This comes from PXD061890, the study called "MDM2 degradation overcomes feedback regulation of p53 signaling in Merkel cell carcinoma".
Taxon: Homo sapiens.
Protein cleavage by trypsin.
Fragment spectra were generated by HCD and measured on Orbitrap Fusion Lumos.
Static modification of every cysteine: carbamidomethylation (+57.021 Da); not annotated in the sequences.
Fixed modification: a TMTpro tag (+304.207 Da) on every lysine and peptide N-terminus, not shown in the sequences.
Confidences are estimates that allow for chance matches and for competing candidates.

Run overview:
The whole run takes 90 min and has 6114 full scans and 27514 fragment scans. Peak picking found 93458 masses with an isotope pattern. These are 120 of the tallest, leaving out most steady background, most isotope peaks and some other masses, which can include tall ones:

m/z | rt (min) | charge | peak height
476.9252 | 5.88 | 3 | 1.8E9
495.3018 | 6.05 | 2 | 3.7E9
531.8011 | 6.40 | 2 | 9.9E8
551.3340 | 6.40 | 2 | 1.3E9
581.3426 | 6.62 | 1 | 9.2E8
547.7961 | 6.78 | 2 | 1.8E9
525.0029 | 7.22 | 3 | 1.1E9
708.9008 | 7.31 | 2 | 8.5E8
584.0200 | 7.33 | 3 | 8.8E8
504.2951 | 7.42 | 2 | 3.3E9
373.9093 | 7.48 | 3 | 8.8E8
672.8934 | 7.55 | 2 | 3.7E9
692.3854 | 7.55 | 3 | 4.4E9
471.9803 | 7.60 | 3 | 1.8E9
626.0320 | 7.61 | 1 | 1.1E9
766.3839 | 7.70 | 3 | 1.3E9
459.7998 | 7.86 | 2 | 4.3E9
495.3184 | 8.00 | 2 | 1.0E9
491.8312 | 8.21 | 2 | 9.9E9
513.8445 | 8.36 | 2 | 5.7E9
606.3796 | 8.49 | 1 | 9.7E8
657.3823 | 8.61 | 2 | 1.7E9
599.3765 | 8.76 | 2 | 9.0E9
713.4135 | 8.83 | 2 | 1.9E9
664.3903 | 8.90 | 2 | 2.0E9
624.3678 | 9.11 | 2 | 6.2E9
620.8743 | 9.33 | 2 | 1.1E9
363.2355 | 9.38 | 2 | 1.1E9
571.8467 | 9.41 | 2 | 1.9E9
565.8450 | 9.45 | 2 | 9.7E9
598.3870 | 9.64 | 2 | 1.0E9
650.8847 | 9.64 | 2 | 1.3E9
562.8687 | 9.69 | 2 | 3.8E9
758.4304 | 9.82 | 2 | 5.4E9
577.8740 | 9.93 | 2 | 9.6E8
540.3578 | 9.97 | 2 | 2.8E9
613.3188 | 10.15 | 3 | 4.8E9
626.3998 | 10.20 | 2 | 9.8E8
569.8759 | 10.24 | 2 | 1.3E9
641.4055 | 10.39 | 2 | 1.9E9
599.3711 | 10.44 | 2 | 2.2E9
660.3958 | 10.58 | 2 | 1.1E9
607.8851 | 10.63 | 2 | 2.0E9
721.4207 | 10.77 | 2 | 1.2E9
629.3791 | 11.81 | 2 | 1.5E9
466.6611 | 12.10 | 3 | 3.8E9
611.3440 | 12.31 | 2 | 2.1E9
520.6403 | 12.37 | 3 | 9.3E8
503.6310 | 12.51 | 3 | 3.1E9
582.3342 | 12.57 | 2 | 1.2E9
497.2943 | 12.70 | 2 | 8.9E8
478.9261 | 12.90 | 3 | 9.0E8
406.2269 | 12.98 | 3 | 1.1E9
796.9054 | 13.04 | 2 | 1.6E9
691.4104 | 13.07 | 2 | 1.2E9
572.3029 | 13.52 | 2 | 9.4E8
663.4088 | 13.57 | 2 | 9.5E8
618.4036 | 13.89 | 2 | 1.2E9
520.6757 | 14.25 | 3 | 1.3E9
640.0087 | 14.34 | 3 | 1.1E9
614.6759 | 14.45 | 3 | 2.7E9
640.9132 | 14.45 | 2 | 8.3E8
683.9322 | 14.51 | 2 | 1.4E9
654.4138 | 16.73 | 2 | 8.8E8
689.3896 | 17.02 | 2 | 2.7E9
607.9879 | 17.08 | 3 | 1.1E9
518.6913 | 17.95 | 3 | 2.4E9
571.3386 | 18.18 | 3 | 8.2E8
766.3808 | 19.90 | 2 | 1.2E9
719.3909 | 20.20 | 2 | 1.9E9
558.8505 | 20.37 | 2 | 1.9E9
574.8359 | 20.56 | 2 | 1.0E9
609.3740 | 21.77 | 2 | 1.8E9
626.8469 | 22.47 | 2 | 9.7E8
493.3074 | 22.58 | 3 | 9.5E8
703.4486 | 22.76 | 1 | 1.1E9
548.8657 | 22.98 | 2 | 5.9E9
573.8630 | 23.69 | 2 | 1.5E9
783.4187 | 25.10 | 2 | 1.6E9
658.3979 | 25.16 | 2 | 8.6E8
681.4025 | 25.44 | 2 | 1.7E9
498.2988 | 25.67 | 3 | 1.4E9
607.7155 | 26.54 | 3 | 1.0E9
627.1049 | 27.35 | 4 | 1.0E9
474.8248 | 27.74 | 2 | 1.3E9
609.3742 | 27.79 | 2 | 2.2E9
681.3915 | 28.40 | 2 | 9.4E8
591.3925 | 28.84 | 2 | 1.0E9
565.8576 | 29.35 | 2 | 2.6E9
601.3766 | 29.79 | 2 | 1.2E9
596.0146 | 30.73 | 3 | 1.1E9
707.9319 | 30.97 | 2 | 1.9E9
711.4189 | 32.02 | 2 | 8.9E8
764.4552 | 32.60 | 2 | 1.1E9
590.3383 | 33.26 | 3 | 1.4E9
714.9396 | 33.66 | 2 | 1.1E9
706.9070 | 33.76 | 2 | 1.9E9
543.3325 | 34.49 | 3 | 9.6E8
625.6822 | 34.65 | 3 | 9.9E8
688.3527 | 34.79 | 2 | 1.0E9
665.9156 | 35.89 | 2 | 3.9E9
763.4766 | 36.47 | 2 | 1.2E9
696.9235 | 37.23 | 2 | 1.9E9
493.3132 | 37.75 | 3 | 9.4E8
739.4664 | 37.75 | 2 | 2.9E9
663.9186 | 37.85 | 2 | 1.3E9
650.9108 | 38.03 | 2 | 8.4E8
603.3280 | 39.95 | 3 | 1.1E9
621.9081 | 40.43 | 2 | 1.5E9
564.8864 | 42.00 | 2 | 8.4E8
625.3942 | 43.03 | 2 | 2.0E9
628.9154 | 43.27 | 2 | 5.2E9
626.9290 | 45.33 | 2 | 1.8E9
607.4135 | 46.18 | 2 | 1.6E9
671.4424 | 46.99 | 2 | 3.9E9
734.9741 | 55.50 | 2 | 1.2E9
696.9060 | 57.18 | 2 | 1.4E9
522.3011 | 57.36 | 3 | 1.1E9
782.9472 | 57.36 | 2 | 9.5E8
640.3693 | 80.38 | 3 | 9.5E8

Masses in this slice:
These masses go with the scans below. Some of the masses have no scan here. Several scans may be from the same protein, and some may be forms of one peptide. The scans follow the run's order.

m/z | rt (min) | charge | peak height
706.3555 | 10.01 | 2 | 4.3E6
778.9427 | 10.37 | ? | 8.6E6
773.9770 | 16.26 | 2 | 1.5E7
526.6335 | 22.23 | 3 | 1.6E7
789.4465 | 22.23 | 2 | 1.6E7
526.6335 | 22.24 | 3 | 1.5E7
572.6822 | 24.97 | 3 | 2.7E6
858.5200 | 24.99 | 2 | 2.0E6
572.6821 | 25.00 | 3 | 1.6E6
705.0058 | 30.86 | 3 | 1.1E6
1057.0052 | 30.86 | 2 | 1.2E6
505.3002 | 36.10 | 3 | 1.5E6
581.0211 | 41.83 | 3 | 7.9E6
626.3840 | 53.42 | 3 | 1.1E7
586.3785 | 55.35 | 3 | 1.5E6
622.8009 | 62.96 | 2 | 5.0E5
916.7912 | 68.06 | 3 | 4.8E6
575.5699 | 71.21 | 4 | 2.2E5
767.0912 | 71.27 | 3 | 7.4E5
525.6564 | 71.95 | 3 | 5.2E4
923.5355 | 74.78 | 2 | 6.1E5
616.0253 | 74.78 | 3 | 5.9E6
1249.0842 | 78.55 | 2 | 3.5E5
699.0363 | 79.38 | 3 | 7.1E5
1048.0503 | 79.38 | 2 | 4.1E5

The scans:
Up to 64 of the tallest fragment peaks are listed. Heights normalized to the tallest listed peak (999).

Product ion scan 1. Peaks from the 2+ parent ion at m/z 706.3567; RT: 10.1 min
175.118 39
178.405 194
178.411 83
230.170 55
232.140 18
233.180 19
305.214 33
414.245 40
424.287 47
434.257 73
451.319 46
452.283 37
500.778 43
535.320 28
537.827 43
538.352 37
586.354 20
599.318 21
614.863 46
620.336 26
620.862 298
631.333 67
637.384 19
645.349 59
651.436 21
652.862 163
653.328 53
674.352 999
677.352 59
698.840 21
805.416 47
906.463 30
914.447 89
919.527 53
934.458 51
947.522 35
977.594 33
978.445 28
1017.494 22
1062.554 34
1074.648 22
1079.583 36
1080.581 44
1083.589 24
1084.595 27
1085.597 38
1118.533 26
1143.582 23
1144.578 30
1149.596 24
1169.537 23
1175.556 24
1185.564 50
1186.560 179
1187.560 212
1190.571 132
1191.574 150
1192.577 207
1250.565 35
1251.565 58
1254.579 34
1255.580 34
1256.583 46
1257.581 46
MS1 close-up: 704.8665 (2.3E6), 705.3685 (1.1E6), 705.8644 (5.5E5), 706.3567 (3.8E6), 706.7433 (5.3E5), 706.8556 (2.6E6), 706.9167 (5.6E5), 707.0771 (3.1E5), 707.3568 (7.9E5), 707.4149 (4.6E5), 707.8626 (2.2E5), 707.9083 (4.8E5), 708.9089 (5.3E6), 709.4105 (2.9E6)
Peptide matches:
1. EWGQEM[Oxidation]VGR (prob. 0.90)
Protein: Synaptic vesicle 2-related protein (SVOP, Q8N4V2)
Fragment ions: {"y1": 175.118, "y2": 232.140, "whole tag": 305.214, "y4-CH4SO": 414.245, "b1": 434.257, "b2": 620.336, "precursor-CH4SO++": 674.352, "b3": 677.352, "b4": 805.416, "a5": 906.463, "y8-CH4SO": 914.447, "b5": 934.458, "y8": 978.445, "b6-CH4SO": 1017.494}

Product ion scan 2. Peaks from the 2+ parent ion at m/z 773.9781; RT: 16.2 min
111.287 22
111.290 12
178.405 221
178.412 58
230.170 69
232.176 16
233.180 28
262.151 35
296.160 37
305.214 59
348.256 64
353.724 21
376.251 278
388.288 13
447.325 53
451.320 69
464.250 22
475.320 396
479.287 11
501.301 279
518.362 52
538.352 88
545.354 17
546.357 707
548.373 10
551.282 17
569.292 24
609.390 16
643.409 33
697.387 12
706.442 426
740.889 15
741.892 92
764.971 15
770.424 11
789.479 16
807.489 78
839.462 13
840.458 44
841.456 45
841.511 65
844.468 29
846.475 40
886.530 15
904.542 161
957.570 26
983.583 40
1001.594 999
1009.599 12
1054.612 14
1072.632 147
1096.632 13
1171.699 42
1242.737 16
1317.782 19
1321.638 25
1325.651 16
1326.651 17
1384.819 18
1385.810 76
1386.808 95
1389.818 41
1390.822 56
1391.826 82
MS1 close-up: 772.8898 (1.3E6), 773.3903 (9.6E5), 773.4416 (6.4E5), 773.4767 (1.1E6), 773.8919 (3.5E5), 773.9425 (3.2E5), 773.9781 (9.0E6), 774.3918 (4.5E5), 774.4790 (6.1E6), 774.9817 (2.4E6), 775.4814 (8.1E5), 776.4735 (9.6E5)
Peptide matches:
1. AVAPPTPASK (prob. 0.99)
Protein: Chromobox protein homolog 2 (CBX2, Q14781)
Fragment ions: {"internal PPT": 296.160, "whole tag": 305.214, "a1": 348.256, "b1": 376.251, "a2": 447.325, "y1": 451.320, "internal PPTPA": 464.250, "b2": 475.320, "y7++": 501.301, "a3": 518.362, "y2": 538.352, "b3": 546.357, "internal PPTPAS": 551.282, "y3": 609.390, "b4": 643.409, "y4": 706.442, "precursor-H2O++": 764.971, "y5-H2O": 789.479, "y5": 807.489, "b6": 841.511, "y6-H2O": 886.530, "y6": 904.542, "y7-H2O": 983.583, "y7": 1001.594, "b8": 1009.599, "y8-H2O": 1054.612, "y8": 1072.632, "b9": 1096.632, "y9": 1171.699}

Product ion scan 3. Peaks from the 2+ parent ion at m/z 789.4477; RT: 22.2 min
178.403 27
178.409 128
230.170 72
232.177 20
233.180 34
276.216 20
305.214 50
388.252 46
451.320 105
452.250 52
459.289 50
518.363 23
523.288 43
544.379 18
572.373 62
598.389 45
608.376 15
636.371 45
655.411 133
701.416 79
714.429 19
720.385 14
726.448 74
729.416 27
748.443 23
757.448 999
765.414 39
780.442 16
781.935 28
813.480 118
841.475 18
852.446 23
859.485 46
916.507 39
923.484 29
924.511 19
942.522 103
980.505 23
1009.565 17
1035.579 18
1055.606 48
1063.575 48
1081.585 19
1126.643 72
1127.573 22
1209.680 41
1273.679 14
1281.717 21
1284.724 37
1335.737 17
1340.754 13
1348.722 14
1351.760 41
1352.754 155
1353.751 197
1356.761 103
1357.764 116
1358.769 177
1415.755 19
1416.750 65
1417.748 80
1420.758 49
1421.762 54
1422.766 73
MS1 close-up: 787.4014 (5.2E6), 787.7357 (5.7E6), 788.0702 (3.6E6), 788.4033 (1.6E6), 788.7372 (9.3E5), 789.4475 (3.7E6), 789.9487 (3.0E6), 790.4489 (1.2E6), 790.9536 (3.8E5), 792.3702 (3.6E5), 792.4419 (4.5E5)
Peptide matches:
1. M[Oxidation]AIESAGFK (prob. 0.99)
Protein: Calpain-1 catalytic subunit (CAPN1, P07384)
Fragment ions: {"whole tag": 305.214, "y1": 451.320, "b1": 452.250, "b2-CH4SO": 459.289, "b2": 523.288, "b3-CH4SO": 572.373, "y2": 598.389, "a3": 608.376, "b3": 636.371, "y3": 655.411, "b4-CH4SO": 701.416, "y4": 726.448, "precursor-CH4SO++": 757.448, "b4": 765.414, "precursor-H2O++": 780.442, "y5": 813.480, "b5": 852.446, "b6-CH4SO": 859.485, "b7-CH4SO": 916.507, "b6": 923.484, "y6-H2O": 924.511, "y6": 942.522, "b7": 980.505, "y7": 1055.606, "b8-CH4SO": 1063.575, "y8": 1126.643, "b8": 1127.573}

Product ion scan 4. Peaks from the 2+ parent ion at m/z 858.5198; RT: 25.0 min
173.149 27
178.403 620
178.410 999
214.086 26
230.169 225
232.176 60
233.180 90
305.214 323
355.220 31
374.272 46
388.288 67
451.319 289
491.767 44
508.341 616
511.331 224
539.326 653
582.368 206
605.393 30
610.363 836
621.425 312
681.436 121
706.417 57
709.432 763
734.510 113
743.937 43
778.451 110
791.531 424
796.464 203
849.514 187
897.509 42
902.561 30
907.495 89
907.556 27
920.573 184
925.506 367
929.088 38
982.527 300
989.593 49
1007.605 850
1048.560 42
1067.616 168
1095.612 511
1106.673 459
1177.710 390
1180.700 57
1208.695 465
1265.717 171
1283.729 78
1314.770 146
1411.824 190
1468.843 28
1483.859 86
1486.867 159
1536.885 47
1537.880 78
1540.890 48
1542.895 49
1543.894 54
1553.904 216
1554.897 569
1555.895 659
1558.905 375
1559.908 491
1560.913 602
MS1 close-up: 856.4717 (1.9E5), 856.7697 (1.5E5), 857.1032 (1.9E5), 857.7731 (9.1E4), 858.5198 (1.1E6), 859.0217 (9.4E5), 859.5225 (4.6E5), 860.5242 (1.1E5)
Peptide matches:
1. PHAVSEGLLGK (prob. 0.99)
Protein: Nucleoside diphosphate kinase homolog 7 (NME7, Q9Y5B8)
Fragment ions: {"whole tag": 305.214, "a1": 374.272, "y1": 451.319, "b7++": 491.767, "y2": 508.341, "a2": 511.331, "b2": 539.326, "a3": 582.368, "b3": 610.363, "y3": 621.425, "a4": 681.436, "b4": 709.432, "y4": 734.510, "b5-H2O": 778.451, "y5": 791.531, "b5": 796.464, "precursor-H2O++": 849.514, "a6": 897.509, "y6-H2O": 902.561, "b6-H2O": 907.495, "y6": 920.573, "b6": 925.506, "b7": 982.527, "y7-H2O": 989.593, "y7": 1007.605, "a8": 1067.616, "b8": 1095.612, "y8": 1106.673, "y9": 1177.710, "a9": 1180.700, "b9": 1208.695, "b10": 1265.717, "y10": 1314.770}

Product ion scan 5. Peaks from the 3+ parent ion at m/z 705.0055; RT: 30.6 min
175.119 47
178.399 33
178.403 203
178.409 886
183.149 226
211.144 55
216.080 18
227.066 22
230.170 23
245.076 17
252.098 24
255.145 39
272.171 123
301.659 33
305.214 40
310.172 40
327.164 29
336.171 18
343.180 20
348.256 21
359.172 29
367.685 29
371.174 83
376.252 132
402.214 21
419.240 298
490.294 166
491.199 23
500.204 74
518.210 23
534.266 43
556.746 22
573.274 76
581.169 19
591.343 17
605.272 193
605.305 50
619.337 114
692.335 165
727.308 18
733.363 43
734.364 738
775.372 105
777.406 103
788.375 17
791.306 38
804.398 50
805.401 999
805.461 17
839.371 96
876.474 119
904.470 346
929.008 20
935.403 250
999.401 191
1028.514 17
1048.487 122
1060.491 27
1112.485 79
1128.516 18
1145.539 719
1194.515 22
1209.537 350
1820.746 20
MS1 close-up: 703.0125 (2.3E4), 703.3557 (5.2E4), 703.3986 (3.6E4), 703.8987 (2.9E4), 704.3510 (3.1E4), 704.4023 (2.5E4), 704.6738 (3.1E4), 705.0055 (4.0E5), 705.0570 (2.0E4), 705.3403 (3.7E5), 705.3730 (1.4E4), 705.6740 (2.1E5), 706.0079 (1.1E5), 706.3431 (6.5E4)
Peptide matches:
1. ANEDAVPLCM[Oxidation]SADFPR (prob. 0.99)
Protein: Alpha-ketoglutarate-dependent dioxygenase FTO (FTO, Q9C0B1)
Fragment ions: {"y1": 175.119, "internal PL-CO": 183.149, "internal PL": 211.144, "internal ED-H2O": 227.066, "internal ED": 245.076, "y2-NH3": 255.145, "y2": 272.171, "whole tag": 305.214, "a1": 348.256, "internal PLC": 371.174, "b1": 376.252, "y3-NH3": 402.214, "y3": 419.240, "b2": 490.294, "y8-H2O++": 491.199, "y8++": 500.204, "internal PLCM[Oxidation]": 518.210, "y4": 534.266, "y9++": 556.746, "y10-CH4SO++": 573.274, "a3": 591.343, "y10++": 605.272, "y5": 605.305, "b3": 619.337, "y6": 692.335, "b4": 734.364, "y7-CH4SO": 775.372, "a5": 777.406, "b5-NH3": 788.375, "b5": 805.401, "y7": 839.371, "a6": 876.474, "b6": 904.470, "y8-CH4SO": 935.403, "y8": 999.401, "y9-CH4SO": 1048.487, "y9": 1112.485, "y10-CH4SO": 1145.539, "y10": 1209.537}

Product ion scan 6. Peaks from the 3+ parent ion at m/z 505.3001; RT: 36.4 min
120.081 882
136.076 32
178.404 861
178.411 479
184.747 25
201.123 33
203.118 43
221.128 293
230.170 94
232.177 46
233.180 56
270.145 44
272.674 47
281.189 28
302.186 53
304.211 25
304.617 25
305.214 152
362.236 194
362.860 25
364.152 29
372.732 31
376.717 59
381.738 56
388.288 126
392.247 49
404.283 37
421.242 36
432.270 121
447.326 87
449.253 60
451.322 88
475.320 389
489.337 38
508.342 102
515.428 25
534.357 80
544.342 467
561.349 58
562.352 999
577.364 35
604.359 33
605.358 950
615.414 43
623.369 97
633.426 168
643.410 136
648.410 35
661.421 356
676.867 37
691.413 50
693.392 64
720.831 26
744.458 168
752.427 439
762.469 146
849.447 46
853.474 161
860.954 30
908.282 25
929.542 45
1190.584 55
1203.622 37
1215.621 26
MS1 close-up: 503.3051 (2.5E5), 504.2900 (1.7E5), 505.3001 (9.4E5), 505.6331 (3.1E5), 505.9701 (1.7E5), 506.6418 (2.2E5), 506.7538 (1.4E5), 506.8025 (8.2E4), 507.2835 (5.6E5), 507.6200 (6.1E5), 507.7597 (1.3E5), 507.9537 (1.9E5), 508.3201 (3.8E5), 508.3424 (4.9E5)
Peptide matches:
1. GLSVTFD[Dehydrated]GK (prob. 0.90)
Protein: Actin-histidine N-methyltransferase (SETD3, Q86TU7)
Fragment ions: {"imm. F": 120.081, "internal LS": 201.123, "whole tag": 305.214, "b1": 362.236, "y4++": 376.717, "a2": 447.326, "y1": 451.322, "b2": 475.320, "y2": 508.342, "a3": 534.357, "b3-H2O": 544.342, "b3": 562.352, "y3": 605.358, "a4": 633.426, "b4-H2O": 643.410, "b4": 661.421, "b5-H2O": 744.458, "y4": 752.427, "b5": 762.469, "y5": 853.474}

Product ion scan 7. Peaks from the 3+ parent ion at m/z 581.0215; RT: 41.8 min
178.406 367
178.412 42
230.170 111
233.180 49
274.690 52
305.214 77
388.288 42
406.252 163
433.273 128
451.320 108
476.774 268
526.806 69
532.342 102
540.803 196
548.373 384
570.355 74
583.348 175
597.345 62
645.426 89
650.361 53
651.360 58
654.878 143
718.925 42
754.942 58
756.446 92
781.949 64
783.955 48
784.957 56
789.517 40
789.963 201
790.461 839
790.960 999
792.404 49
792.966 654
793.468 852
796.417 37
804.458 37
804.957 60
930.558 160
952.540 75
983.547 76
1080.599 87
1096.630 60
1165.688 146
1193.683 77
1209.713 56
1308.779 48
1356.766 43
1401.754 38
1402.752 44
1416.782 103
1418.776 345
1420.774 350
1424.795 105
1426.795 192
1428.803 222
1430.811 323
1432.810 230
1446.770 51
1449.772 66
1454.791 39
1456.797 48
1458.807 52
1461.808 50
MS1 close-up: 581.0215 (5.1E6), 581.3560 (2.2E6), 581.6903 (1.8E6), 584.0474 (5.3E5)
Peptide matches:
1. QVLLGDQIPK with a sodium ion in place of a proton (+21.982 Da) (unlocalised) (prob. 0.40)
2. another sequence or form (prob. 0.60)
Protein: Proteasome subunit beta type-6 (PSMB6, P28072), if the peptide is right
Fragment ions: {"y2++": 274.690, "whole tag": 305.214, "b1": 433.273, "y1": 451.320, "b2": 532.342, "y2": 548.373, "b3": 645.426, "y4": 789.517, "b6": 952.540, "y6": 983.547, "b7": 1080.599, "y7": 1096.630, "a8": 1165.688, "b8": 1193.683, "y8": 1209.713, "y9": 1308.779}

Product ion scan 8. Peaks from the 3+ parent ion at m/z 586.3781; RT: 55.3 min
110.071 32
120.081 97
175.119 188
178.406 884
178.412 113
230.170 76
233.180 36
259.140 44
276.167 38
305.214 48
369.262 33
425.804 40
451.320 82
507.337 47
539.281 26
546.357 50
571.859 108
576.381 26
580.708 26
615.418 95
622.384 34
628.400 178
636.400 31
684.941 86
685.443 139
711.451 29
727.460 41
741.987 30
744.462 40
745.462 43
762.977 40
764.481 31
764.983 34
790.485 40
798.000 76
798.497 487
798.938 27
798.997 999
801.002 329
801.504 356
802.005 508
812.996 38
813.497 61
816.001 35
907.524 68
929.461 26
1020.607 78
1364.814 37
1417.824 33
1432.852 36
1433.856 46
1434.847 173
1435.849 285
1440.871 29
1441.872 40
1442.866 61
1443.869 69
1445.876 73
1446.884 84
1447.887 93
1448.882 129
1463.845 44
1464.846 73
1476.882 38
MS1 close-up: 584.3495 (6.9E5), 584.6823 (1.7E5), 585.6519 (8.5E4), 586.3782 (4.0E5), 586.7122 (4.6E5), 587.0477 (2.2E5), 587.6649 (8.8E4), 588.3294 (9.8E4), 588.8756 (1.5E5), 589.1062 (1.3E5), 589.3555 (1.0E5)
Peptide matches:
1. KLYELIITR (prob. 0.90)
Protein: Calpain-1 catalytic subunit (CAPN1, P07384)
Fragment ions: {"y1": 175.119, "y2-NH3": 259.140, "y2": 276.167, "whole tag": 305.214, "b1++": 369.262, "b2++": 425.804, "b3++": 507.337, "b4++": 571.859, "precursor-NH3+++": 580.708, "y5": 615.418, "b5++": 628.400, "b6++": 684.941, "b6++ isotope": 685.443, "y6": 744.462, "y7": 907.524, "y8": 1020.607}

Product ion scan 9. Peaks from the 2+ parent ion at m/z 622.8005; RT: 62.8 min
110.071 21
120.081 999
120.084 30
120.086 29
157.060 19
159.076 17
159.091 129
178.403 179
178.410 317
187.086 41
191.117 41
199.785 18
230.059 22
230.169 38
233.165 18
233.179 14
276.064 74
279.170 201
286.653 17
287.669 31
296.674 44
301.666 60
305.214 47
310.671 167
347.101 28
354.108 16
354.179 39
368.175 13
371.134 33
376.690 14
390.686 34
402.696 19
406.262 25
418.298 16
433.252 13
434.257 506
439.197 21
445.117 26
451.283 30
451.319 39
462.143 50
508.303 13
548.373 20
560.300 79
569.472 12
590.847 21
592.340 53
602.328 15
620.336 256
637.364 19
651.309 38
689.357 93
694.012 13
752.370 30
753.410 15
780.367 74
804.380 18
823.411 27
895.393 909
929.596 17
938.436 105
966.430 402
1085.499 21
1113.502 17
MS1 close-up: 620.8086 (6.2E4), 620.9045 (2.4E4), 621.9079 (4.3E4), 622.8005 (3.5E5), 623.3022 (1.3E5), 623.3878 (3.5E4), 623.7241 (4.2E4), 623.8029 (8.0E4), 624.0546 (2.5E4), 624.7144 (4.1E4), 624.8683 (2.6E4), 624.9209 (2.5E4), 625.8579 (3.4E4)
Peptide matches:
1. EWCDAFL (prob. 0.98)
Protein: Barrier-to-autointegration factor (BANF1, O75531)
Fragment ions: {"imm. F": 120.081, "imm. W": 159.091, "internal CD": 276.064, "y2": 279.170, "whole tag": 305.214, "internal CDA": 347.101, "a1": 406.262, "b1": 434.257, "internal WCD": 462.143, "a2": 592.340, "b2-H2O": 602.328, "b2": 620.336, "a3": 752.370, "b3": 780.367, "b4": 895.393, "a5": 938.436, "b5": 966.430, "a6": 1085.499, "b6": 1113.502}

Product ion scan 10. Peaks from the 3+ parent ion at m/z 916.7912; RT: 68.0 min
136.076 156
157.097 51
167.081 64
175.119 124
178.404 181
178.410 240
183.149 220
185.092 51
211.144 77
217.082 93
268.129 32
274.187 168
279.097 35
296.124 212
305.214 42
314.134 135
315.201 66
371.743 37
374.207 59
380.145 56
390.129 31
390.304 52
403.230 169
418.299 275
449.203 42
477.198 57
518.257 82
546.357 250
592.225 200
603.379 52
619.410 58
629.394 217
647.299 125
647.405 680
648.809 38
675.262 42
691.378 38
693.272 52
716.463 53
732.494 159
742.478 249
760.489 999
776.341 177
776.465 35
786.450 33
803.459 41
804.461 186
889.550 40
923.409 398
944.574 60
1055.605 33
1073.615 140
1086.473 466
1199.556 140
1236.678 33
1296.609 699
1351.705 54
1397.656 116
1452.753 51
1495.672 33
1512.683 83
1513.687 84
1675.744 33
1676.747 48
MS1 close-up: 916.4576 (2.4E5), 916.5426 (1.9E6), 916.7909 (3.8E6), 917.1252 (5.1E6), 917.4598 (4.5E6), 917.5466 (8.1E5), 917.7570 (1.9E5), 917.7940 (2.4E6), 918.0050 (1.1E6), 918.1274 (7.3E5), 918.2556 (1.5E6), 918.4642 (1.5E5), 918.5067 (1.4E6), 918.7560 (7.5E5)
Peptide matches:
1. IQTLPSEYDTPLYFEEDEVR (prob. 0.99)
Protein: Actin-histidine N-methyltransferase (SETD3, Q86TU7)
Fragment ions: {"imm. Y": 136.076, "internal PS-CO": 157.097, "internal PS-H2O": 167.081, "y1": 175.119, "internal LP-CO": 183.149, "internal PS": 185.092, "internal LP": 211.144, "internal SE": 217.082, "y2": 274.187, "internal YD": 279.097, "internal PSE-H2O": 296.124, "whole tag": 305.214, "internal PSE": 314.134, "internal PLY": 374.207, "internal SEY": 380.145, "a1": 390.304, "y3": 403.230, "b1": 418.299, "internal PSEY": 477.198, "y4": 518.257, "b2": 546.357, "internal PSEYD": 592.225, "a3": 619.410, "b3-H2O": 629.394, "y5": 647.299, "b3": 647.405, "y10++": 648.809, "internal PSEYDT": 693.272, "a4": 732.494, "b4-H2O": 742.478, "b4": 760.489, "y6": 776.341, "y7": 923.409, "b6": 944.574, "b7-H2O": 1055.605, "b7": 1073.615, "y8": 1086.473, "y9": 1199.556, "b8": 1236.678, "y10": 1296.609, "b9": 1351.705, "y11": 1397.656, "b10": 1452.753, "y12": 1512.683, "y12 isotope": 1513.687, "y13": 1675.744, "y13 isotope": 1676.747}

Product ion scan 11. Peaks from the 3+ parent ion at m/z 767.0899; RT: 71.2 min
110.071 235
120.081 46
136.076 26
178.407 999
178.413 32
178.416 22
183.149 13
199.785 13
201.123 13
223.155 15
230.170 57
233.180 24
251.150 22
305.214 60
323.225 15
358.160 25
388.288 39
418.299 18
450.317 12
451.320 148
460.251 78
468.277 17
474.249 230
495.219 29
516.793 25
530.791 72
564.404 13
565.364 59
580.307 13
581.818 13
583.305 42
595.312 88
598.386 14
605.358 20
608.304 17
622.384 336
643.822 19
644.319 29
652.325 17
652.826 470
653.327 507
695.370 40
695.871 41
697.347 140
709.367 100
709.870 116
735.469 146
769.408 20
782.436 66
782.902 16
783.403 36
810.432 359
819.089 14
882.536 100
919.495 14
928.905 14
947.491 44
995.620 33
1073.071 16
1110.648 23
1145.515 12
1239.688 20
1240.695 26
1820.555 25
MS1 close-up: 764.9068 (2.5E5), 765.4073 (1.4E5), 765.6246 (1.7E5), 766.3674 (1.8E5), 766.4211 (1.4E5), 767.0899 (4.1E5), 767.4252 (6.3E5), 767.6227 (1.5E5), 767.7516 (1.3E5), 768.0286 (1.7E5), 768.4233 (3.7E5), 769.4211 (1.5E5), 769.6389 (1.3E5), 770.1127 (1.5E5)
Peptide matches:
1. YDNLHLEDLFIGNK (prob. 0.99)
Protein: Nucleoside diphosphate kinase homolog 7 (NME7, Q9Y5B8)
Fragment ions: {"imm. H": 110.071, "imm. F": 120.081, "imm. Y": 136.076, "internal LH-CO": 223.155, "internal LH": 251.150, "whole tag": 305.214, "internal LED": 358.160, "y1": 451.320, "b1": 468.277, "b5++": 474.249, "internal HLED": 495.219, "b6++": 530.791, "y2": 565.364, "b2": 583.305, "b7++": 595.312, "y3-NH3": 605.358, "y3": 622.384, "b8-H2O++": 643.822, "b8-NH3++": 644.319, "b8++": 652.826, "b8++ isotope": 653.327, "b3": 697.347, "b9++": 709.367, "b9++ isotope": 709.870, "y4": 735.469, "a4": 782.436, "b10++": 782.902, "b4": 810.432, "y5": 882.536, "a5": 919.495, "b5": 947.491, "y6": 995.620, "y7": 1110.648, "y8": 1239.688, "y8 isotope": 1240.695}

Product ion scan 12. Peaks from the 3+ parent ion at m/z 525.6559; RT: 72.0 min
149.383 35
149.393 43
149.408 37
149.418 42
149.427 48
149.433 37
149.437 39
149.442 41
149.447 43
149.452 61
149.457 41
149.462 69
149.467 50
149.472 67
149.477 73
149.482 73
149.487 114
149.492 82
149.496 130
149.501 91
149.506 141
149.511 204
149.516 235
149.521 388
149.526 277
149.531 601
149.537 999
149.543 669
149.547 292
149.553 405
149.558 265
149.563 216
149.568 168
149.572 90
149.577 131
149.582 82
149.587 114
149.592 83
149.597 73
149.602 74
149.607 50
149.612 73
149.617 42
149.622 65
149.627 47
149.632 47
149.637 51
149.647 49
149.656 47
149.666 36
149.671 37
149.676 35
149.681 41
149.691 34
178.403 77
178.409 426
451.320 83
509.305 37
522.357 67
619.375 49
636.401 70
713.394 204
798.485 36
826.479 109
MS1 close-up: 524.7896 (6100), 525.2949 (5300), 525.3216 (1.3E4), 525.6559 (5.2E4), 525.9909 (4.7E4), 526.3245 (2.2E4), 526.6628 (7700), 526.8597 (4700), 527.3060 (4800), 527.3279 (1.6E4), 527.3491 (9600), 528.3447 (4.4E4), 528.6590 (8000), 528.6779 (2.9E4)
Peptide matches:
1. FGFGLLNAK (prob. 0.75)
2. another sequence or form (prob. 0.25)
Protein: Neuroendocrine convertase 1 (PCSK1, P29120), if the peptide is right
Fragment ions: {"y1": 451.320, "b2": 509.305, "y2": 522.357, "y3-NH3": 619.375, "y3": 636.401, "b4": 713.394, "a5": 798.485, "b5": 826.479}

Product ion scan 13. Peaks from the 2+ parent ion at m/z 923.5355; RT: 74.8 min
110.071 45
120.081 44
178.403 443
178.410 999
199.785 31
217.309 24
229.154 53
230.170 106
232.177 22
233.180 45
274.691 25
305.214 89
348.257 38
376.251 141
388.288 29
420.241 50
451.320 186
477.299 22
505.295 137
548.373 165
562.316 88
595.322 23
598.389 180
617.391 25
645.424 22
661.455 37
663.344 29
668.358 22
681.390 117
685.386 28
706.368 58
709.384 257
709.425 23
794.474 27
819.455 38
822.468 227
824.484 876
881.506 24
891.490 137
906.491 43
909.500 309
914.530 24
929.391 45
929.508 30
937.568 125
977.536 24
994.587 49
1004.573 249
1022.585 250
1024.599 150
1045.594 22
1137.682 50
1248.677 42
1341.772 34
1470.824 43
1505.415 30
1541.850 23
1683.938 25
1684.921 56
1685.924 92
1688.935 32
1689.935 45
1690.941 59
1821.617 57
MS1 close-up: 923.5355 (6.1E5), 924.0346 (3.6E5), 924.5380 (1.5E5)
Peptide matches:
1. AEGFISLPEFK (prob. 0.99)
Protein: Connector enhancer of kinase suppressor of ras 2 (CNKSR2, Q8WXI2)
Fragment ions: {"imm. F": 120.081, "whole tag": 305.214, "a1": 348.257, "b1": 376.251, "y1": 451.320, "a2": 477.299, "b2": 505.295, "b3": 562.316, "y2": 598.389, "a4": 681.390, "b4": 709.384, "y3-H2O": 709.425, "a5": 794.474, "b5": 822.468, "y4": 824.484, "a6": 881.506, "b6-H2O": 891.490, "b6": 909.500, "precursor-H2O++": 914.530, "y5": 937.568, "a7": 994.587, "b7-H2O": 1004.573, "b7": 1022.585, "y6": 1024.599, "y7": 1137.682, "b9": 1248.677, "y9": 1341.772, "y10": 1470.824}

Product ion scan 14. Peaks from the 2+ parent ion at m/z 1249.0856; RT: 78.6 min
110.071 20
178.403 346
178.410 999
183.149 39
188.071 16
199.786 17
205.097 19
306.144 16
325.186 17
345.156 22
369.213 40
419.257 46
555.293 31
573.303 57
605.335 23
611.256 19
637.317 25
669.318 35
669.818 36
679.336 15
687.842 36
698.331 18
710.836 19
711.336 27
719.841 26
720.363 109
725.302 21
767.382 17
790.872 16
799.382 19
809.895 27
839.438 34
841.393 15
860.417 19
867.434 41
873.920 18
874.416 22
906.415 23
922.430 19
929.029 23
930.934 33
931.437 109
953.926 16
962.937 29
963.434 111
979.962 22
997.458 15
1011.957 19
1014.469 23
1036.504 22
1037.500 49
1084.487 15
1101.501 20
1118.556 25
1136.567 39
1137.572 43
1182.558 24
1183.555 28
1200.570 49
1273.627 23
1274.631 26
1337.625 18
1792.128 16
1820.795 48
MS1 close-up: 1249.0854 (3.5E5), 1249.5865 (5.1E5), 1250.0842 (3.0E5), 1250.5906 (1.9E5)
Peptide matches:
1. NWDFM[Oxidation]SVHTWGENPIGTW (prob. 0.99)
Protein: Neuroendocrine convertase 1 (PCSK1, P29120)
Fragment ions: {"imm. H": 110.071, "y1": 205.097, "y2": 306.144, "internal NPI": 325.186, "y3-H2O": 345.156, "internal PIGT": 369.213, "b1": 419.257, "y5-H2O": 555.293, "y5": 573.303, "b2": 605.335, "b9-H2O++": 710.836, "b9-H2O++ isotope": 711.336, "b9++": 719.841, "b3": 720.363, "a4": 839.438, "b11++": 841.393, "b4": 867.434, "b13-H2O++": 953.926, "b13++": 962.937, "b5": 1014.469, "b6-CH4SO": 1037.500, "b6": 1101.501, "b7-CH4SO": 1136.567, "b7-CH4SO isotope": 1137.572, "b7-H2O": 1182.558, "b7-H2O isotope": 1183.555, "b7": 1200.570, "b8-CH4SO": 1273.627, "b8-CH4SO isotope": 1274.631, "b8": 1337.625}

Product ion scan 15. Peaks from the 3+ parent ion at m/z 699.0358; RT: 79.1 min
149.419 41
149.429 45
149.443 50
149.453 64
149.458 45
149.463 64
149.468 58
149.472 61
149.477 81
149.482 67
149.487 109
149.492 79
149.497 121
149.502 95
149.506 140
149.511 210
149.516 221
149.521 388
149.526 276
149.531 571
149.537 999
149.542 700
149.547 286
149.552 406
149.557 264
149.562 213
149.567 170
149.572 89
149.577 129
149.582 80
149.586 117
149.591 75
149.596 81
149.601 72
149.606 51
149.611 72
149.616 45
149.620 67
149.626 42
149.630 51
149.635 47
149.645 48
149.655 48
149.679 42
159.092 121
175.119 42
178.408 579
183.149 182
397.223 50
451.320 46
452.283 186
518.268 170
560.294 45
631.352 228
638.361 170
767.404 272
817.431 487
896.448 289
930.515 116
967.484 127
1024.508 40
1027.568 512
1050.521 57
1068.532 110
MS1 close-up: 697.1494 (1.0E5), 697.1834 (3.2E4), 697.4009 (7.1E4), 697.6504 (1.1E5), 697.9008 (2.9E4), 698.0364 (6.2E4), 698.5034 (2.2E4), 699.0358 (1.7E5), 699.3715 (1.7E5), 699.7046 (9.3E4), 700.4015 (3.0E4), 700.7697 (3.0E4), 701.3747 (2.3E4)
Peptide matches:
1. FWEEATPIWITNQR (prob. 0.99)
Protein: Ectonucleotide pyrophosphatase/phosphodiesterase family member 5 (ENPP5, Q9UJA9)
Fragment ions: {"imm. W": 159.092, "y1": 175.119, "internal PIW": 397.223, "b1": 452.283, "y4": 518.268, "y5": 631.352, "b2": 638.361, "b3": 767.404, "y6": 817.431, "b4": 896.448, "y7": 930.515, "b5": 967.484, "y8": 1027.568, "b6-H2O": 1050.521, "b6": 1068.532}

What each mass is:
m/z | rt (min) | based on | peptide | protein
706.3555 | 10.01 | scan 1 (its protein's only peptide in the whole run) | EWGQEM[Oxidation]VGR | SVOP (rests on one peptide)
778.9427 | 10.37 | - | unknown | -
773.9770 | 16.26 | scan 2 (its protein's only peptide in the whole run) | AVAPPTPASK | CBX2 (rests on one peptide)
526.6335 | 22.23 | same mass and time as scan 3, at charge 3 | M[Oxidation]AIESAGFK | CAPN1
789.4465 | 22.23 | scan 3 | M[Oxidation]AIESAGFK | CAPN1
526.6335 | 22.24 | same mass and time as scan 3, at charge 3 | M[Oxidation]AIESAGFK | CAPN1
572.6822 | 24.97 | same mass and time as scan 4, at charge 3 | PHAVSEGLLGK | NME7
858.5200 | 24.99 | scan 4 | PHAVSEGLLGK | NME7
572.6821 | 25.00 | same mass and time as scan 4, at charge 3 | PHAVSEGLLGK | NME7
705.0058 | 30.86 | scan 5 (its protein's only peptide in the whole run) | ANEDAVPLCM[Oxidation]SADFPR | FTO (rests on one peptide)
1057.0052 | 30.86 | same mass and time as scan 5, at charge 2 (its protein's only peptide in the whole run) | ANEDAVPLCM[Oxidation]SADFPR | FTO (rests on one peptide)
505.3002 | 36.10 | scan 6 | GLSVTFD[Dehydrated]GK | SETD3
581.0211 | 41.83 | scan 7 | QVLLGDQIPK, carrying a sodium ion in place of a proton (+21.982 Da) at an undetermined site (only a guess) | PSMB6, if the peptide is right
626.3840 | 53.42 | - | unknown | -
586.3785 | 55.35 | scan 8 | KLYELIITR | CAPN1
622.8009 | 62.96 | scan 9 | EWCDAFL | BANF1
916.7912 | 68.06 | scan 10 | IQTLPSEYDTPLYFEEDEVR | SETD3
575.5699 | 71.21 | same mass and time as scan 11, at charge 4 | YDNLHLEDLFIGNK | NME7
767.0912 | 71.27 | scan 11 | YDNLHLEDLFIGNK | NME7
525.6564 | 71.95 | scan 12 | FGFGLLNAK (uncertain) | PCSK1, if the peptide is right
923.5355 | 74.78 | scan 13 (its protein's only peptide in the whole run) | AEGFISLPEFK | CNKSR2 (rests on one peptide)
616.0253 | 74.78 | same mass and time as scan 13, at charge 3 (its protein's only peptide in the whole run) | AEGFISLPEFK | CNKSR2 (rests on one peptide)
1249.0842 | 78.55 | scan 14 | NWDFM[Oxidation]SVHTWGENPIGTW | PCSK1
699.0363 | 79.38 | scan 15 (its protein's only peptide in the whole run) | FWEEATPIWITNQR | ENPP5 (rests on one peptide)
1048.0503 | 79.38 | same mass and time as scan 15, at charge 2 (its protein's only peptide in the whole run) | FWEEATPIWITNQR | ENPP5 (rests on one peptide)

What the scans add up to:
- Scans 3 and 8: 2 peptides of Calpain-1 catalytic subunit (CAPN1, P07384). These scans cover residues 642-650 and 654-662 of its 714 residues.
- Scans 4 and 11: 2 peptides of Nucleoside diphosphate kinase homolog 7 (NME7, Q9Y5B8). These scans cover residues 52-65 and 246-256 of its 376 residues.
- Scans 6 and 10: 2 peptides of Actin-histidine N-methyltransferase (SETD3, Q86TU7). These scans cover residues 66-74 and 176-195 of its 594 residues.